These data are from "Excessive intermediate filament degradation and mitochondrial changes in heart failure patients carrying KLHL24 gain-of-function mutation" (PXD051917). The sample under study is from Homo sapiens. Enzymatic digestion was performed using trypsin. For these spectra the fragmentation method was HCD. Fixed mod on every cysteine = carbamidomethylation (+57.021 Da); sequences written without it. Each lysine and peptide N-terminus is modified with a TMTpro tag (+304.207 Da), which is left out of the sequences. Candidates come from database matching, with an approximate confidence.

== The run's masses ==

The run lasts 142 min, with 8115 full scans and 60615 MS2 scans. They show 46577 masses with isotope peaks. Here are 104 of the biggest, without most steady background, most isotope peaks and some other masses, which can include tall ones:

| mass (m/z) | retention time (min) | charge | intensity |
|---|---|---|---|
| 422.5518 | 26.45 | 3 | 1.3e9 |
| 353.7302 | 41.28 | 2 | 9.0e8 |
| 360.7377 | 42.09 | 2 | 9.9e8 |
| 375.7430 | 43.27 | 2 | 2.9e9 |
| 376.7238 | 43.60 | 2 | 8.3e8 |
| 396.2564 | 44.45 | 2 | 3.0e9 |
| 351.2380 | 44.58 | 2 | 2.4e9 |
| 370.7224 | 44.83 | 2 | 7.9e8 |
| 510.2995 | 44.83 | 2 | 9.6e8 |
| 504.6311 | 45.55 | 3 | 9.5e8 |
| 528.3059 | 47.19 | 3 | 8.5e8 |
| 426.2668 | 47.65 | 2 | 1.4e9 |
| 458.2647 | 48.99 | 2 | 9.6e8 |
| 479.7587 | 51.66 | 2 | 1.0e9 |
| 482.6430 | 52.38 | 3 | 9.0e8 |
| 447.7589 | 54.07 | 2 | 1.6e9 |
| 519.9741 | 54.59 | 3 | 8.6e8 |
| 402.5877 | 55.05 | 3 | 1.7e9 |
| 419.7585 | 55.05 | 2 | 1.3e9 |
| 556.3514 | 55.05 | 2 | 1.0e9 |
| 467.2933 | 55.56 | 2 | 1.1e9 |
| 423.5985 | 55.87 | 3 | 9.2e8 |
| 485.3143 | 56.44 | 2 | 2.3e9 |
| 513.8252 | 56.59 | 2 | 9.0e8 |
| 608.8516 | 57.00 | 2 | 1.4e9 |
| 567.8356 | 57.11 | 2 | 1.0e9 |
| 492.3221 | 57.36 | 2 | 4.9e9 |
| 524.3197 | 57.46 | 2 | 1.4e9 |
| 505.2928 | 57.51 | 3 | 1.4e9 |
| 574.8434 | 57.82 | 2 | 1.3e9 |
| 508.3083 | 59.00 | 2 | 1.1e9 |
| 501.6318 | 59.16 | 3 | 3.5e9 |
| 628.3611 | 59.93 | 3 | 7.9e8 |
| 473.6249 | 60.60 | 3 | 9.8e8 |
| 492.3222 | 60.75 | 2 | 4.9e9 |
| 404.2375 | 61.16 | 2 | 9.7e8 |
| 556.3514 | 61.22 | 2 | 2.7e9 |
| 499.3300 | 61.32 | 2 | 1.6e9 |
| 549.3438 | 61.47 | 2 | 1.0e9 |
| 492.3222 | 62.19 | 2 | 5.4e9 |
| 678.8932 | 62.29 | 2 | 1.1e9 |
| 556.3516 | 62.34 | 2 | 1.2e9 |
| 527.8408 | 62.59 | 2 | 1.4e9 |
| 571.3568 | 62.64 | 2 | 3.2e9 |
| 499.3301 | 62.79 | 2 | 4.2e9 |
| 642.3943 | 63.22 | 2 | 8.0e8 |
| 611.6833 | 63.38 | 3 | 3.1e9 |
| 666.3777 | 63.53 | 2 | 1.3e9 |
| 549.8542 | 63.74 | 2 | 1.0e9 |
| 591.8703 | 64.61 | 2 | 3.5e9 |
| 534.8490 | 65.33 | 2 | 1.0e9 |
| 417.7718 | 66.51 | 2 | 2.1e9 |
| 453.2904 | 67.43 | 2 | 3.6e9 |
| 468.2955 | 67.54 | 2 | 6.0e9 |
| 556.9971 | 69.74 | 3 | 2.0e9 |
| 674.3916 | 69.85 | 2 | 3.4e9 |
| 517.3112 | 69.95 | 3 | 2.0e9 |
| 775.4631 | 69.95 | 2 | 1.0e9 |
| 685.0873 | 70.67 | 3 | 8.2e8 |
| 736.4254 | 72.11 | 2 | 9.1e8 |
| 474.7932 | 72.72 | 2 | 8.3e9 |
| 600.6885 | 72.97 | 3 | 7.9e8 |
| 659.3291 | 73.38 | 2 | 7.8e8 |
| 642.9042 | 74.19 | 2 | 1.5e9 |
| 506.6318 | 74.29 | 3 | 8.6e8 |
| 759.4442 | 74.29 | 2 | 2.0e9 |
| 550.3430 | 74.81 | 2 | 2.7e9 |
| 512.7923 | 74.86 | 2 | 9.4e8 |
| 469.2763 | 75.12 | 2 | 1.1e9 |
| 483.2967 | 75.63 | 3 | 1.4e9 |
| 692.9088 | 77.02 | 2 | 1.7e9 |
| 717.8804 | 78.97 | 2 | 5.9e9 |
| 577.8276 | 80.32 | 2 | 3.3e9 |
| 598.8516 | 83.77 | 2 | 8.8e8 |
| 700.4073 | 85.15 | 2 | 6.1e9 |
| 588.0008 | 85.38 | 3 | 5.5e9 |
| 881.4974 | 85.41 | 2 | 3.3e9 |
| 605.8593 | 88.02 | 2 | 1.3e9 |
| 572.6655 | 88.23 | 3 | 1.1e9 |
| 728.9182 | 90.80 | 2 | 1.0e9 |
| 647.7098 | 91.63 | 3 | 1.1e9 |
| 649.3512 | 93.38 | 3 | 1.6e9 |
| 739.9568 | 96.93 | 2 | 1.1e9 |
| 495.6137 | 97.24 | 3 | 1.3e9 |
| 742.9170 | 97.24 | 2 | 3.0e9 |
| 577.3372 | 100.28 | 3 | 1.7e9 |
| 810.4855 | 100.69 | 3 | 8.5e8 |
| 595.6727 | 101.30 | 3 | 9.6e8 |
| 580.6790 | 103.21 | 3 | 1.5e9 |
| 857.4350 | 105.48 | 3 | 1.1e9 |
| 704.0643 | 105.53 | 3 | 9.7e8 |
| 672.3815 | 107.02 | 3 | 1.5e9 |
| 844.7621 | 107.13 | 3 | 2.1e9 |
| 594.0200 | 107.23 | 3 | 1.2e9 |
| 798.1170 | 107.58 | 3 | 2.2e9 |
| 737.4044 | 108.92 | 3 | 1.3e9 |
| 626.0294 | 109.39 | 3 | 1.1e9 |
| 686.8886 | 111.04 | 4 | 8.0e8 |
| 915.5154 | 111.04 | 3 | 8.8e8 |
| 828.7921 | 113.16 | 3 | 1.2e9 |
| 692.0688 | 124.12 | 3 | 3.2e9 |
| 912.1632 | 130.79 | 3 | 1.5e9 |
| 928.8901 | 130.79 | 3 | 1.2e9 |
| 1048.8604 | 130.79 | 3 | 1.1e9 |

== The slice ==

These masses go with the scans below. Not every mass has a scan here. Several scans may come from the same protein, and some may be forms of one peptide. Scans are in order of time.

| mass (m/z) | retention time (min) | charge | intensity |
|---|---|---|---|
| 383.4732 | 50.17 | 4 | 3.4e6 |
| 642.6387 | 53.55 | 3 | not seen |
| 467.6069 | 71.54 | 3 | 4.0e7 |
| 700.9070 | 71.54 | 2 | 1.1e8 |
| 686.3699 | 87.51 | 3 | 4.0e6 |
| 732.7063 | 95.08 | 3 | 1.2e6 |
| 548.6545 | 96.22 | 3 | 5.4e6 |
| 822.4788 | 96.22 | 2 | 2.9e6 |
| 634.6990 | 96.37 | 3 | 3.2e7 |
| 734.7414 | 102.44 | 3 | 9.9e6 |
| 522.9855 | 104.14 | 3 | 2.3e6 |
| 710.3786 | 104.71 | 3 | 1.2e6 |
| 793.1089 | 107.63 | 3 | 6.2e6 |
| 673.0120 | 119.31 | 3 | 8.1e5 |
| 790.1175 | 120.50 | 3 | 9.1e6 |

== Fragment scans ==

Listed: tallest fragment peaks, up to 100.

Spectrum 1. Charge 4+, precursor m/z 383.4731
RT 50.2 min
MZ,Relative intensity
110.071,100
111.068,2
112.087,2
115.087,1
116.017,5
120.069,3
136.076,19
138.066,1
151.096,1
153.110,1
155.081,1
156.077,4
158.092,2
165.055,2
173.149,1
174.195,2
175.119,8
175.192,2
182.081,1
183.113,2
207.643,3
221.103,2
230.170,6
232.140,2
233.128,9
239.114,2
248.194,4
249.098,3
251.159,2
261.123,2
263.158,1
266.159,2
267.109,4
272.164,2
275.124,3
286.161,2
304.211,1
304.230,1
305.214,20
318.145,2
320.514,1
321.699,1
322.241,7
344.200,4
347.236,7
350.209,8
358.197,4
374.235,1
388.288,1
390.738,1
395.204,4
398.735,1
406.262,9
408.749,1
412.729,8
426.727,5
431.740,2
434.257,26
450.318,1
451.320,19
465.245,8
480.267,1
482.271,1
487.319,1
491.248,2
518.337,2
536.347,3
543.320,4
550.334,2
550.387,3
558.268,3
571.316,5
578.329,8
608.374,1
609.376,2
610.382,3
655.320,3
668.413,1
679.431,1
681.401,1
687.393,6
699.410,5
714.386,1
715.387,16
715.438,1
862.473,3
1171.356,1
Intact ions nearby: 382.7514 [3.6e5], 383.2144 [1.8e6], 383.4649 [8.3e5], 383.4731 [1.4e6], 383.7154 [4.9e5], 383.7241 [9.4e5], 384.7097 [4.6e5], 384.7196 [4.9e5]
Assigned peaks:
- 451.320: y1
- 550.387: y2
- 679.431: y3
- 408.749: y4++
- 465.245: b1
- 578.329: b2
- 715.387: b3
- 358.197: b3++
- 426.727: b4++
- 491.248: b5++
- 550.334: a2
- 687.393: a3
- 239.114: internal HE-CO
- 249.098: internal HE-H2O
- 267.109: internal HE
- 275.124: internal HH
- 110.071: imm. H
- 305.214: tag ion
Assignment: CLHHEVK
P(correct): 0.99
Alternative assignments: nothing close

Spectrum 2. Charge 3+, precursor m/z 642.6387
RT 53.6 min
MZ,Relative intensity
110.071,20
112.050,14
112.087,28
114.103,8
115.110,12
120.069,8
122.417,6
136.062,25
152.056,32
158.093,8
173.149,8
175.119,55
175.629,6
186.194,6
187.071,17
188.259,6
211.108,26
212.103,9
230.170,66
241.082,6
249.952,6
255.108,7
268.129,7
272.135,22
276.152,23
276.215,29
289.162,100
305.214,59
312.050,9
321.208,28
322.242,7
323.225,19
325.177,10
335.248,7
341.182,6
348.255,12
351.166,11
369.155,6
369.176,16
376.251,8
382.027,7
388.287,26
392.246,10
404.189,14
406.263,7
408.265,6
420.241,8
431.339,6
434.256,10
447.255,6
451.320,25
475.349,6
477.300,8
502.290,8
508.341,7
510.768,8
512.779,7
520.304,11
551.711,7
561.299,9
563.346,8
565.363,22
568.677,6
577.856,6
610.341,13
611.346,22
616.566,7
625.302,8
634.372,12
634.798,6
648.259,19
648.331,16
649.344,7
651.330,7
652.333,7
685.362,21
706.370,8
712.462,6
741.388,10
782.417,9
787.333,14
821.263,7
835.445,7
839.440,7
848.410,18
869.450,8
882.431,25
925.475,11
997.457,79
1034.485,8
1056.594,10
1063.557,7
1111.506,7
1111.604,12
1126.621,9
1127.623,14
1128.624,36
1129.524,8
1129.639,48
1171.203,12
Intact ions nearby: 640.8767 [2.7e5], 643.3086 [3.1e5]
Assigned peaks:
- 175.119: y1
- 561.299: y5
- 648.331: y6
- 848.410: y8
- 392.246: b1
- 520.304: b2
- 649.344: b3
- 706.370: b4
- 158.093: y1-NH3
- 502.290: b2-H2O
- 112.087: imm. R-NH3
- 305.214: tag ion
Assignment: SQEGAN(deam)GEAESGELSR
P(correct): 0.85
Alternative assignments: nothing close

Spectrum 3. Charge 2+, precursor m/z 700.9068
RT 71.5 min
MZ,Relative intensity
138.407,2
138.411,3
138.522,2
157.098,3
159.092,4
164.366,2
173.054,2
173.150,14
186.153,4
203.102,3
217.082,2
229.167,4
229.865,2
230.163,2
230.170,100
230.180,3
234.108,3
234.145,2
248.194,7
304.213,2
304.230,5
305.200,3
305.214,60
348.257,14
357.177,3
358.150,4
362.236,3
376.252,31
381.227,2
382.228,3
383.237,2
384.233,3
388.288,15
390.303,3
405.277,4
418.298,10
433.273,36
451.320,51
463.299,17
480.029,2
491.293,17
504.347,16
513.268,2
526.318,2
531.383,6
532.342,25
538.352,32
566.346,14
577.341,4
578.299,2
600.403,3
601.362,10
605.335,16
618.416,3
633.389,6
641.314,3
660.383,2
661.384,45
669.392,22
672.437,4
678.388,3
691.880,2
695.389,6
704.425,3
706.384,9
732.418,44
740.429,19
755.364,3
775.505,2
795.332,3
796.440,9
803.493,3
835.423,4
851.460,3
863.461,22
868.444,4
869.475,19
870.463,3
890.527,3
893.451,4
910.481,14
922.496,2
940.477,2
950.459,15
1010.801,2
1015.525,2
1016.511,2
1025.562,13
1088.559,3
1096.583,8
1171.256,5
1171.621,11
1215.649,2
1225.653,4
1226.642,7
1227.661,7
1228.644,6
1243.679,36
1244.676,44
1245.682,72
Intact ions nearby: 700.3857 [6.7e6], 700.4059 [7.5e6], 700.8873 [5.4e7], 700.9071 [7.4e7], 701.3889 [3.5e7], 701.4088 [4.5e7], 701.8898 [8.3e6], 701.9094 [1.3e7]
Assigned peaks:
- 451.320: y1
- 538.352: y2
- 669.392: y3
- 740.429: y4
- 869.475: y5
- 1025.562: y7
- 376.252: b1
- 433.273: b2
- 532.342: b3
- 661.384: b4
- 732.418: b5
- 863.461: b6
- 851.460: y5-H2O
- 348.257: a1
- 405.277: a2
- 504.347: a3
- 633.389: a4
- 704.425: a5
- 357.177: internal GVEA
- 305.214: tag ion
Assignment: AGVEAMSK
P(correct): 0.99
Alternative assignments: nothing close

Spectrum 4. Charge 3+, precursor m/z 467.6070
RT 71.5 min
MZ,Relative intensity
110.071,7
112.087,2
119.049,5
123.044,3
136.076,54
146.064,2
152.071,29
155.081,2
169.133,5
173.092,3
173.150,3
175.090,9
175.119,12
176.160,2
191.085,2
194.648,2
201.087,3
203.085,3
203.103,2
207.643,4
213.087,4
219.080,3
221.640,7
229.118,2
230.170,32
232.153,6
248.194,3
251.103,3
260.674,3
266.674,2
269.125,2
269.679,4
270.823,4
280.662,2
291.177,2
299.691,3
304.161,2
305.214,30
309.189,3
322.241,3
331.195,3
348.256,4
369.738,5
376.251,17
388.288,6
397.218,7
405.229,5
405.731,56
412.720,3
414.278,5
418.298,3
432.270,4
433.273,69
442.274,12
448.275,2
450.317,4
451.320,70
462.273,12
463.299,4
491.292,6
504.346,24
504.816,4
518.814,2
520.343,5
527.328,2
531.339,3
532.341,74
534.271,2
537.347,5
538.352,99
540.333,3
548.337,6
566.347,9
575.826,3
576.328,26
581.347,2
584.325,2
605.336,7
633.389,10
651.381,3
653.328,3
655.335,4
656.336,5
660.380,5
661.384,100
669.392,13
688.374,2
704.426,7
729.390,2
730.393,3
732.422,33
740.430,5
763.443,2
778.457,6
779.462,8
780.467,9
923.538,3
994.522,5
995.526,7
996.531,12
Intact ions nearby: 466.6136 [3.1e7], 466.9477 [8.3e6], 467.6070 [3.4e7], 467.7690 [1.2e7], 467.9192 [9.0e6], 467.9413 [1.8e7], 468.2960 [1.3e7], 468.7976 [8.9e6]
Same neutral mass as scan 3, at another charge and at about the same time. The peaks in common include that scan's b2, b3, b4, b5, y1, y2, y3 and y4.
Assigned peaks:
- 451.320: y1
- 538.352: y2
- 269.679: y2++
- 669.392: y3
- 740.430: y4
- 376.251: b1
- 433.273: b2
- 532.341: b3
- 661.384: b4
- 732.422: b5
- 520.343: y2-H2O
- 260.674: y2-H2O++
- 651.381: y3-H2O
- 348.256: a1
- 504.346: a3
- 633.389: a4
- 704.426: a5
- 173.092: internal EA-CO
- 175.090: internal AM-CO
- 191.085: internal MS-CO
- 201.087: internal EA
- 203.085: internal AM
- 219.080: internal MS
- 229.118: internal VE
- 305.214: tag ion
Assignment: AGVEAMSK
P(correct): 0.99
Alternative assignments: nothing close

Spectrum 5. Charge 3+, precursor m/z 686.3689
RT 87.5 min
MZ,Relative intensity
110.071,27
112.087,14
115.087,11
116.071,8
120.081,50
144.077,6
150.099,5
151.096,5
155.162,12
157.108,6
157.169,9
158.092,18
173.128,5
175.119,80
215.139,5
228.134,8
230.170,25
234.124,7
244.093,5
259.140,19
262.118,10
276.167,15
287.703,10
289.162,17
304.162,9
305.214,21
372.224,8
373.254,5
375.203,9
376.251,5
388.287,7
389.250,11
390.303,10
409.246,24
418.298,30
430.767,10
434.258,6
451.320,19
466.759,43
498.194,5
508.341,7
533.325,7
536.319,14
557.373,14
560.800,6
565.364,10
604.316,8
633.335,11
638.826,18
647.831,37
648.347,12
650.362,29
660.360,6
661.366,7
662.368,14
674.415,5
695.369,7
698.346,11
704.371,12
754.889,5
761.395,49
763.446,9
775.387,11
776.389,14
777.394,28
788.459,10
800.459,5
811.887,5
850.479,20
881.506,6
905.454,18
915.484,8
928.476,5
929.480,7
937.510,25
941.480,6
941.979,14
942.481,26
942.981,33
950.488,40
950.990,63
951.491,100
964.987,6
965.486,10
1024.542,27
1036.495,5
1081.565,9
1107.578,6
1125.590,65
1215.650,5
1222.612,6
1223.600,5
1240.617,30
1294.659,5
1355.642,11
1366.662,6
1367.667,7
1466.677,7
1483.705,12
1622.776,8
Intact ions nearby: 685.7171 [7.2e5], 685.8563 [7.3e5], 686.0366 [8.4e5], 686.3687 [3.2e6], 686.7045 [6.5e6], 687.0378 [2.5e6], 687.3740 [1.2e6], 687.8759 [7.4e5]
Assigned peaks:
- 175.119: y1
- 276.167: y2
- 389.250: y3
- 536.319: y4
- 650.362: y5
- 763.446: y6
- 850.479: y7
- 937.510: y8
- 1024.542: y9
- 1125.590: y10
- 1240.617: y11
- 1355.642: y12
- 1483.705: y13
- 418.298: b1
- 287.703: b2++
- 409.246: b4++
- 466.759: b5++
- 560.800: b7++
- 604.316: b8++
- 1294.659: b9
- 647.831: b9++
- 704.371: b10++
- 761.395: b11++
- 157.108: y1-H2O
- 158.092: y1-NH3
- 259.140: y2-NH3
- 372.224: y3-NH3
- 633.335: y5-NH3
- 1107.578: y10-H2O
- 1222.612: y11-H2O
- 1223.600: y11-NH3
- 1466.677: y13-NH3
- 1622.776: y14-NH3
- 811.887: y14-NH3++
- 557.373: b2-NH3
- 800.459: b4-NH3
- 915.484: b5-NH3
- 638.826: b9-H2O++
- 695.369: b10-H2O++
- 390.303: a1
- 215.139: internal LT
- 228.134: internal IN
- 234.124: internal NF-CO
- 244.093: internal QD
- 262.118: internal NF
- 375.203: internal INF
- 112.087: imm. R-NH3
- 120.081: imm. F
- 305.214: tag ion
Assignment: IRQDDTSSSINFLTR
P(correct): 0.99
Alternative assignments: nothing close

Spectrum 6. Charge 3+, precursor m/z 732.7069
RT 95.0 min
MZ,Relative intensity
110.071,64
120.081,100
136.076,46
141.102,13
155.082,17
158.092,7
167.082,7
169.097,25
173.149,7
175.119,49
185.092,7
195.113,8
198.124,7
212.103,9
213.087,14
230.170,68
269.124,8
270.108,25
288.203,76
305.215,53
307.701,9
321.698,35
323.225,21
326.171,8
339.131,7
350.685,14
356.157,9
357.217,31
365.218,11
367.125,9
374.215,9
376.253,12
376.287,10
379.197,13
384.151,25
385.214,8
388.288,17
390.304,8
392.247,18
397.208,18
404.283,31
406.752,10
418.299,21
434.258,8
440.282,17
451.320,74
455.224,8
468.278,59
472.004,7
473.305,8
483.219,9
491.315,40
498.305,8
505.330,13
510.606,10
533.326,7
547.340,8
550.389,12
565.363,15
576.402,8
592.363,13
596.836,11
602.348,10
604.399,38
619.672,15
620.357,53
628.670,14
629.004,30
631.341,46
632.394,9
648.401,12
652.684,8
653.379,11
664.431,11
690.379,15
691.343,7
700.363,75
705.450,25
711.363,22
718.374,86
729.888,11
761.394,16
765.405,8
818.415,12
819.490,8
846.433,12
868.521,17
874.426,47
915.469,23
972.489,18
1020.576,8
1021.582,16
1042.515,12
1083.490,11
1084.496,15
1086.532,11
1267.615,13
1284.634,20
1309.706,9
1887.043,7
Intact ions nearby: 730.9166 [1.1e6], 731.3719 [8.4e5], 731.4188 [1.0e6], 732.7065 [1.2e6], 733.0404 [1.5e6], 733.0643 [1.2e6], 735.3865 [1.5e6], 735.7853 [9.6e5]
Assigned peaks:
- 175.119: y1
- 288.203: y2
- 761.394: y6
- 818.415: y7
- 915.469: y8
- 972.489: y9
- 1086.532: y10
- 1284.634: y12
- 691.343: y13++
- 468.278: b1
- 631.341: b2
- 718.374: b3
- 158.092: y1-NH3
- 1267.615: y12-NH3
- 700.363: b3-H2O
- 440.282: a1
- 690.379: a3
- 212.103: internal GPG
- 269.124: internal NGP
- 379.197: internal SPPP
- 120.081: imm. F
- 136.076: imm. Y
- 305.215: tag ion
Assignment: YYSPPPTNGPGPNFDLR
P(correct): 0.99
Alternative assignments: nothing close

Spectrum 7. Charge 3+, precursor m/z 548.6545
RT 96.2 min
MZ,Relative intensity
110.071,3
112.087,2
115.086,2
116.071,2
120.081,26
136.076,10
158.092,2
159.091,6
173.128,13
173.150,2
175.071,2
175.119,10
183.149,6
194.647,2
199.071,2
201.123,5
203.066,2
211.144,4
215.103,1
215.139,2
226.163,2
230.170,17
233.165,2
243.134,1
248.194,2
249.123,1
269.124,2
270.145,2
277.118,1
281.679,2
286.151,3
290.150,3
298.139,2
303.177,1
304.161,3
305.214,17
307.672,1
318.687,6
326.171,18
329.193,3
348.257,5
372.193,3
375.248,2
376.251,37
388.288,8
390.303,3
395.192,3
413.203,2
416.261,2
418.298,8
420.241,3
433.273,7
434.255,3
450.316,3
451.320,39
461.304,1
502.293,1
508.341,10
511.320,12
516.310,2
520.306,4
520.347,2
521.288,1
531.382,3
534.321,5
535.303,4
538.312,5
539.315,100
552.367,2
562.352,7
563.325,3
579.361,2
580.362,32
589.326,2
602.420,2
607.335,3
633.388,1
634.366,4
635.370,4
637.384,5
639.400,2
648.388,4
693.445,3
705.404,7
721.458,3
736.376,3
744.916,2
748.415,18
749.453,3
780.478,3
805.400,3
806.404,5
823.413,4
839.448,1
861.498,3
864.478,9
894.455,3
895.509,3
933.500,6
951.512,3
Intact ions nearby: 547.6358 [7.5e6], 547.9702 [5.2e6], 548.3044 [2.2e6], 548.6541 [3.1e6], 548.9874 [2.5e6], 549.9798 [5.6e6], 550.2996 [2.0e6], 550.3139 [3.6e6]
Assigned peaks:
- 451.320: y1
- 226.163: y1++
- 580.362: y2
- 693.445: y3
- 780.478: y4
- 895.509: y5
- 376.251: b1
- 539.315: b2
- 749.453: b4
- 864.478: b5
- 951.512: b6
- 562.352: y2-H2O
- 281.679: y2-H2O++
- 933.500: b6-H2O
- 348.257: a1
- 511.320: a2
- 721.458: a4
- 173.128: internal SL-CO
- 175.071: internal DS-CO
- 183.149: internal PL-CO
- 201.123: internal SL
- 203.066: internal DS
- 211.144: internal PL
- 215.139: internal LE-CO
- 243.134: internal LE
- 326.171: internal PLD
- 413.203: internal PLDS
- 136.076: imm. Y
- 305.214: tag ion
Assignment: AYPLDSLEK
P(correct): 0.99
Alternative assignments: nothing close
Likely interfering peptide: AGSSESIAAFIQR, charge 3, m/z 547.64; its peaks: y1 175.119, y2 303.177, y3 416.261, b2 433.273, b3 520.306, y4 563.325, b4 607.335, y5 634.366, y6 705.404, b5 736.376, b6 823.413

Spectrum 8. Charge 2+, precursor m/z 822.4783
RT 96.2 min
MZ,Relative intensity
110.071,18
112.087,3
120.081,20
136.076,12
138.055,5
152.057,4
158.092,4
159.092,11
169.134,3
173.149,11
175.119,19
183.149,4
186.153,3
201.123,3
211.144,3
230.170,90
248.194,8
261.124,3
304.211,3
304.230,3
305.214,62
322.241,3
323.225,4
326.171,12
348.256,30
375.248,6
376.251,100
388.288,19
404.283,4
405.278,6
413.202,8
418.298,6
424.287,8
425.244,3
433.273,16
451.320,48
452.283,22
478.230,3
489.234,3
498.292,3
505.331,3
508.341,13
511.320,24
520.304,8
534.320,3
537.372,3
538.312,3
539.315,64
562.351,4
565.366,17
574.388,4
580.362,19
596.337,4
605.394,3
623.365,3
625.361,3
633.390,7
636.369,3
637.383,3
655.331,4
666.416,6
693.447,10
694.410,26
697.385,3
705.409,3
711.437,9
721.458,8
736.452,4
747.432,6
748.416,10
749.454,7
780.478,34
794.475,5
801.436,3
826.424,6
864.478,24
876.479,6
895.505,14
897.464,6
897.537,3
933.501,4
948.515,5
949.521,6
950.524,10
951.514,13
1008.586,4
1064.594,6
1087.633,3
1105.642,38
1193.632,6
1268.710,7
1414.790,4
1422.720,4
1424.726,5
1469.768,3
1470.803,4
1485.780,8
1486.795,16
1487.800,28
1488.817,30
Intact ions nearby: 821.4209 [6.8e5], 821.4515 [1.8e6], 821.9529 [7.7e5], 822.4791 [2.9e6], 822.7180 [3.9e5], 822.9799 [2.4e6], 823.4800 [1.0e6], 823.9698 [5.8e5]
Same neutral mass as scan 7, in a different charge state and at about the same time. The peaks in common include that scan's b4, b5, b6, y1, y2, y3, y4 and y5.
Assigned peaks:
- 451.320: y1
- 580.362: y2
- 693.447: y3
- 780.478: y4
- 895.505: y5
- 1008.586: y6
- 1105.642: y7
- 1268.710: y8
- 376.251: b1
- 539.315: b2
- 636.369: b3
- 749.454: b4
- 864.478: b5
- 951.514: b6
- 1064.594: b7
- 1193.632: b8
- 562.351: y2-H2O
- 1087.633: y7-H2O
- 933.501: b6-H2O
- 348.256: a1
- 511.320: a2
- 721.458: a4
- 326.171: internal PLD
- 413.202: internal PLDS
- 489.234: internal YPLD
- 655.331: internal PLDSLE
- 136.076: imm. Y
- 305.214: tag ion
Assignment: AYPLDSLEK
P(correct): 0.99
Alternative assignments: nothing close

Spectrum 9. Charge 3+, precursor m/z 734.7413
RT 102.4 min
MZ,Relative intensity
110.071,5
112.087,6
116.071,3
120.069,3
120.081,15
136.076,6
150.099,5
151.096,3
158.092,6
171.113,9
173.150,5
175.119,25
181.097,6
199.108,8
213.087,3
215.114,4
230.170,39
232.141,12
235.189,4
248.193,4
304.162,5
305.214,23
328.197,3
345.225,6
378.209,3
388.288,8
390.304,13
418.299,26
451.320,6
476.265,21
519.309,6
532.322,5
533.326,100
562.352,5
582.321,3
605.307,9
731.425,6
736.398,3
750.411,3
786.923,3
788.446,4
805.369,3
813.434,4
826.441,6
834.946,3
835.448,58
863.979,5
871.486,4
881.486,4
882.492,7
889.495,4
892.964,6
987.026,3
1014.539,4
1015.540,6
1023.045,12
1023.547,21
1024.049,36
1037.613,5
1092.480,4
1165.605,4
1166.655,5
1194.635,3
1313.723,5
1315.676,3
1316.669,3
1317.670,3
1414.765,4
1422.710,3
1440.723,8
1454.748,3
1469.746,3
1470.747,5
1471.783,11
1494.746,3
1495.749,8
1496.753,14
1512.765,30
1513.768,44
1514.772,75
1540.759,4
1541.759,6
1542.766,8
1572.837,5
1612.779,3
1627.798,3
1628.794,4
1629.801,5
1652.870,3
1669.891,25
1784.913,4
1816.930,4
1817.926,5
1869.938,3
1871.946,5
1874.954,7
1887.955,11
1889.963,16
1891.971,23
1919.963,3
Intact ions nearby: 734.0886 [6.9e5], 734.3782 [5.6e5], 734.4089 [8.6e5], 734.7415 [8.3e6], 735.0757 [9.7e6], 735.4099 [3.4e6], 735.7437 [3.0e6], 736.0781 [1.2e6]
Assigned peaks:
- 175.119: y1
- 232.141: y2
- 345.225: y3
- 476.265: y4
- 605.307: y5
- 1037.613: y6
- 519.309: y6++
- 1166.655: y7
- 1313.723: y8
- 1414.765: y9
- 1471.783: y10
- 736.398: y10++
- 1572.837: y11
- 786.923: y11++
- 1669.891: y12
- 835.448: y12++
- 1784.913: y13
- 892.964: y13++
- 418.299: b1
- 533.326: b2
- 731.425: b4
- 788.446: b5
- 889.495: b6
- 1165.605: b8
- 863.979: b10++
- 158.092: y1-NH3
- 215.114: y2-NH3
- 328.197: y3-NH3
- 1652.870: y12-NH3
- 826.441: y12-H2O++
- 871.486: b6-H2O
- 390.304: a1
- 171.113: internal IG
- 181.097: internal PT-H2O
- 199.108: internal PT
- 213.087: internal DP
- 562.352: internal EK
- 112.087: imm. R-NH3
- 120.081: imm. F
- 305.214: tag ion
Assignment: LDPTGTFEKEMIGR
P(correct): 0.99
Alternative assignments: nothing close

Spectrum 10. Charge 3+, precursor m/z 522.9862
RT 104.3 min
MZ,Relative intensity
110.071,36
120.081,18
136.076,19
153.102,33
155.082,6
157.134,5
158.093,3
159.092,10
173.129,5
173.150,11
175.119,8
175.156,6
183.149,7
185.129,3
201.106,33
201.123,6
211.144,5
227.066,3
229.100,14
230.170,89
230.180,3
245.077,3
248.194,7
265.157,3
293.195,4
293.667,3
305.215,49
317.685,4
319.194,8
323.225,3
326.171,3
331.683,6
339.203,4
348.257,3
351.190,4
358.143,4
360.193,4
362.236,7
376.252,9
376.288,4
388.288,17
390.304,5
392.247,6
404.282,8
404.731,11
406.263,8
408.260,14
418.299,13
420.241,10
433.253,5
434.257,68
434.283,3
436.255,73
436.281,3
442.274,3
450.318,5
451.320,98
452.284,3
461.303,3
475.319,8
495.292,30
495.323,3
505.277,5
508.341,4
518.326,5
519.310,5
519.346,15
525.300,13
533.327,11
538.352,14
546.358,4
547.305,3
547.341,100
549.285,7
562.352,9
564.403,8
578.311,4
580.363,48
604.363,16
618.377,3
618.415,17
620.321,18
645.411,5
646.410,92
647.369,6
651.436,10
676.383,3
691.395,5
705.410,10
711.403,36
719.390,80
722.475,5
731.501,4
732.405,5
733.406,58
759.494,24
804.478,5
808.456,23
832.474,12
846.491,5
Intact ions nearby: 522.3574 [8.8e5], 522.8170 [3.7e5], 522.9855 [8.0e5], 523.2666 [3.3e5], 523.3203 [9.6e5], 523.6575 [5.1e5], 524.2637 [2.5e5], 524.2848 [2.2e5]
Assigned peaks:
- 451.320: y1
- 580.363: y2
- 711.403: y3
- 808.456: y4
- 404.731: y4++
- 434.257: b1
- 547.341: b2
- 646.410: b3
- 759.494: b4
- 562.352: y2-H2O
- 406.263: a1
- 519.346: a2
- 618.415: a3
- 731.501: a4
- 358.143: internal PME
- 305.215: tag ion
Assignment: EIVLPMEK
P(correct): 0.99
Alternative assignments: nothing close

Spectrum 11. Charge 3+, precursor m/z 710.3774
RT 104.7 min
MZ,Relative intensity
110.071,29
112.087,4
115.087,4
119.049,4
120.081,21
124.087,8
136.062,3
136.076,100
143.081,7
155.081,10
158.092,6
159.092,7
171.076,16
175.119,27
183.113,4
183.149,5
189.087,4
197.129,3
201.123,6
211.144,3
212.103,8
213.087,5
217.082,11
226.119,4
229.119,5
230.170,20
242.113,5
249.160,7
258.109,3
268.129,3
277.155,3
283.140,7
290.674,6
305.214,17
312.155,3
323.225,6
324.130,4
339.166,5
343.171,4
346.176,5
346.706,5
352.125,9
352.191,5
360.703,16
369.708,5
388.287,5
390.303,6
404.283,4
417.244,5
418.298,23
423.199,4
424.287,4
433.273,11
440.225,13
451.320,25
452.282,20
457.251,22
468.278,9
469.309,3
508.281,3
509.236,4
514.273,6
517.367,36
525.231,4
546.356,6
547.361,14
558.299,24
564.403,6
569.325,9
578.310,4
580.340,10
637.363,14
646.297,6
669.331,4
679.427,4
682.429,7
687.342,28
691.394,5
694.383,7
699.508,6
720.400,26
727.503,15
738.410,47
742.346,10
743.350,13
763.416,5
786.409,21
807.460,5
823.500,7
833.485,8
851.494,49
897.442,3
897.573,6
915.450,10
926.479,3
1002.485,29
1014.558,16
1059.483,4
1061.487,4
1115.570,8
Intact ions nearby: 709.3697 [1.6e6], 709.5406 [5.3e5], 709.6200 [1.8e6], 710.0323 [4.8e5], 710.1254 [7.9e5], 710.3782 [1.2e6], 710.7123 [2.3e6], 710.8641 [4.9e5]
Assigned peaks:
- 175.119: y1
- 457.251: y4
- 558.299: y5
- 687.342: y6
- 786.409: y7
- 915.450: y8
- 1002.485: y9
- 1115.570: y10
- 452.282: b1
- 580.340: b2
- 637.363: b3
- 738.410: b4
- 851.494: b5
- 1014.558: b6
- 158.092: y1-NH3
- 343.171: y3-NH3
- 440.225: y4-NH3
- 669.331: y6-H2O
- 897.442: y8-H2O
- 720.400: b4-H2O
- 833.485: b5-H2O
- 424.287: a1
- 823.500: a5
- 183.113: internal LS-H2O
- 189.087: internal SE-CO
- 201.123: internal LS
- 212.103: internal PN
- 217.082: internal SE
- 229.119: internal EV
- 249.160: internal LY-CO
- 277.155: internal LY
- 283.140: internal PNA
- 112.087: imm. R-NH3
- 120.081: imm. F
- 136.076: imm. Y
- 305.214: tag ion
Assignment: FQGTLYLSEVETPNAR
P(correct): 0.99
Alternative assignments: nothing close

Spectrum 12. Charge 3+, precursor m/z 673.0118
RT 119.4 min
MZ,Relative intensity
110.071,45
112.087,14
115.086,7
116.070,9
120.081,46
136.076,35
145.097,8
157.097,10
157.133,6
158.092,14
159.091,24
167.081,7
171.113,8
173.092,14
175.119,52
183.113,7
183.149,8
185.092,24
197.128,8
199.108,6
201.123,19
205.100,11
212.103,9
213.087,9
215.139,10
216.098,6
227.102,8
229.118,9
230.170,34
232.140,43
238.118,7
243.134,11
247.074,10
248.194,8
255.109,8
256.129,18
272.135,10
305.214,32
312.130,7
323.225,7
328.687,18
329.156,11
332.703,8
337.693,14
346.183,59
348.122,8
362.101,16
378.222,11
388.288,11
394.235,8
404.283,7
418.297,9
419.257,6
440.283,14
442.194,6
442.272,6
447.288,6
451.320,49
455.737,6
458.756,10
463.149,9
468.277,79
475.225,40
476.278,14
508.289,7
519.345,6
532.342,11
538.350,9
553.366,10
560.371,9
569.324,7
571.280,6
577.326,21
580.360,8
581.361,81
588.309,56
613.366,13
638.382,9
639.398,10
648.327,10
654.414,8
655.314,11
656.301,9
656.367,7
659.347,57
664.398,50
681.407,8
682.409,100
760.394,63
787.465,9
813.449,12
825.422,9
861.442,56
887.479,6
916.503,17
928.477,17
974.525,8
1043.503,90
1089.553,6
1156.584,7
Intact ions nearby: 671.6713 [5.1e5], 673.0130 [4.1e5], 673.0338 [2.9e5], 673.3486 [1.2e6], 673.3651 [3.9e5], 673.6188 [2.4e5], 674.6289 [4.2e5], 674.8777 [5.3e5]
Assigned peaks:
- 175.119: y1
- 346.183: y3
- 475.225: y4
- 238.118: y4++
- 588.309: y5
- 659.347: y6
- 760.394: y7
- 861.442: y8
- 974.525: y9
- 1089.553: y10
- 468.277: b1
- 581.361: b2
- 682.409: b3
- 813.449: b4
- 928.477: b5
- 1043.503: b6
- 1156.584: b7
- 158.092: y1-NH3
- 272.135: y2-NH3
- 329.156: y3-NH3
- 571.280: y5-NH3
- 664.398: b3-H2O
- 440.283: a1
- 553.366: a2
- 654.414: a3
- 145.097: internal TA-CO
- 173.092: internal TA
- 197.128: internal LT-H2O
- 201.123: internal DL-CO
- 215.139: internal LT
- 229.118: internal DL
- 243.134: internal LE
- 247.074: internal MD
- 348.122: internal TMD
- 362.101: internal MDD
- 463.149: internal TMDD
- 112.087: imm. R-NH3
- 136.076: imm. Y
- 305.214: tag ion
Assignment: YLTMDDLTTALEGNR
P(correct): 0.99
Alternative assignments: nothing close

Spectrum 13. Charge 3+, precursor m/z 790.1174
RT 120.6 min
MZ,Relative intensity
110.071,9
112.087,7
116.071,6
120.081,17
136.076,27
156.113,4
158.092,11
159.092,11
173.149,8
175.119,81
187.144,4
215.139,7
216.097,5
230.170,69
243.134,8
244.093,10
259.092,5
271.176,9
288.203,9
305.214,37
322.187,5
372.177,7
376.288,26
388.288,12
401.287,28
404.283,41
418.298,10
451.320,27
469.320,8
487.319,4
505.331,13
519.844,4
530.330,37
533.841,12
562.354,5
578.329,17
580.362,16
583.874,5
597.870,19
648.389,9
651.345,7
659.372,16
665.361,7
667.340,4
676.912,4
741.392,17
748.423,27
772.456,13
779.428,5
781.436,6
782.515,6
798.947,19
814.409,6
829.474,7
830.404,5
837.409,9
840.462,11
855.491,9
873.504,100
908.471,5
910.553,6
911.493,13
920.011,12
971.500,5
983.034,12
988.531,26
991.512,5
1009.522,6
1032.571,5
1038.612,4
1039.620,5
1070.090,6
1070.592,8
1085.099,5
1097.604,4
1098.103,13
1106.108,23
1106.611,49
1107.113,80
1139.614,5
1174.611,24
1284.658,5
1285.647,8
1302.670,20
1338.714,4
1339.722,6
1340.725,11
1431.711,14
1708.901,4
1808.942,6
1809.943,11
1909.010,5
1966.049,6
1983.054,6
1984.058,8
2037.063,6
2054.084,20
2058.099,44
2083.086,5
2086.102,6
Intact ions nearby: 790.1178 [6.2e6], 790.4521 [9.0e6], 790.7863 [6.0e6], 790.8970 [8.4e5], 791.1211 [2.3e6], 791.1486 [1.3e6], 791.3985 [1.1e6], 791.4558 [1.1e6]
Assigned peaks:
- 175.119: y1
- 288.203: y2
- 401.287: y3
- 530.330: y4
- 659.372: y5
- 772.456: y6
- 873.504: y7
- 988.531: y8
- 1174.611: y9
- 1302.670: y10
- 1431.711: y11
- 983.034: y13++
- 404.283: b1
- 505.331: b2
- 469.320: b3++
- 533.841: b4++
- 597.870: b5++
- 748.423: b7++
- 798.947: b8++
- 855.491: b9++
- 920.011: b10++
- 158.092: y1-NH3
- 271.176: y2-NH3
- 971.500: y8-NH3
- 1284.658: y10-H2O
- 1285.647: y10-NH3
- 487.319: b2-H2O
- 911.493: b10-NH3++
- 376.288: a1
- 187.144: internal TI-CO
- 215.139: internal TI
- 243.134: internal IE
- 259.092: internal EE
- 372.177: internal IEE
- 562.354: internal KE
- 112.087: imm. R-NH3
- 159.092: imm. W
- 305.214: tag ion
Assignment: VTKEQWDTIEELIR
P(correct): 0.99
Alternative assignments: nothing close

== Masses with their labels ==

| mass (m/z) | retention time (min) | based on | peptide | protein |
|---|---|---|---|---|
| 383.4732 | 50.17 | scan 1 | CLHHEVK | RABEP2 |
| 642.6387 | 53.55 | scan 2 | SQEGAN(deam)GEAESGELSR | RABEP2 |
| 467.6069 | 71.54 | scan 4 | AGVEAMSK | DECR1 |
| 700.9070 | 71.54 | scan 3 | AGVEAMSK | DECR1 |
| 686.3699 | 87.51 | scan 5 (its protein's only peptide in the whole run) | IRQDDTSSSINFLTR | POLB (rests on one peptide) |
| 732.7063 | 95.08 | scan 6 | YYSPPPTNGPGPNFDLR | DXO |
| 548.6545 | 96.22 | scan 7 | AYPLDSLEK | RABEP2 |
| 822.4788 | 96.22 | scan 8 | AYPLDSLEK | RABEP2 |
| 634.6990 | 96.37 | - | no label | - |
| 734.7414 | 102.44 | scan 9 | LDPTGTFEKEMIGR | DECR1 |
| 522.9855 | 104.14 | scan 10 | EIVLPMEK | RABEP2 |
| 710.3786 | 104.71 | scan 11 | FQGTLYLSEVETPNAR | DXO |
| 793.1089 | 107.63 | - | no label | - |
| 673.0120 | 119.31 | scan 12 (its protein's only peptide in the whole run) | YLTMDDLTTALEGNR | BCAT1 (rests on one peptide) |
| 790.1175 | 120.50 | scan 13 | VTKEQWDTIEELIR | DECR1 |

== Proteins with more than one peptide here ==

- Scans 1, 2, 7, 8 and 10: 4 peptides of Rab GTPase-binding effector protein 2 (RABEP2, Q9H5N1). These scans cover residues 27-42, 132-140, 154-161 and 372-378 of its 569 residues.
- Scans 3, 4, 9 and 13: 3 peptides of 2,4-dienoyl-CoA reductase [(3E)-enoyl-CoA-producing], mitochondrial (DECR1, Q16698). These scans cover residues 215-222, 252-265 and 317-330 of its 335 residues.
- Scans 6 and 11: 2 peptides of Decapping and exoribonuclease protein (DXO, O77932). These scans cover residues 69-85 and 156-171 of its 396 residues.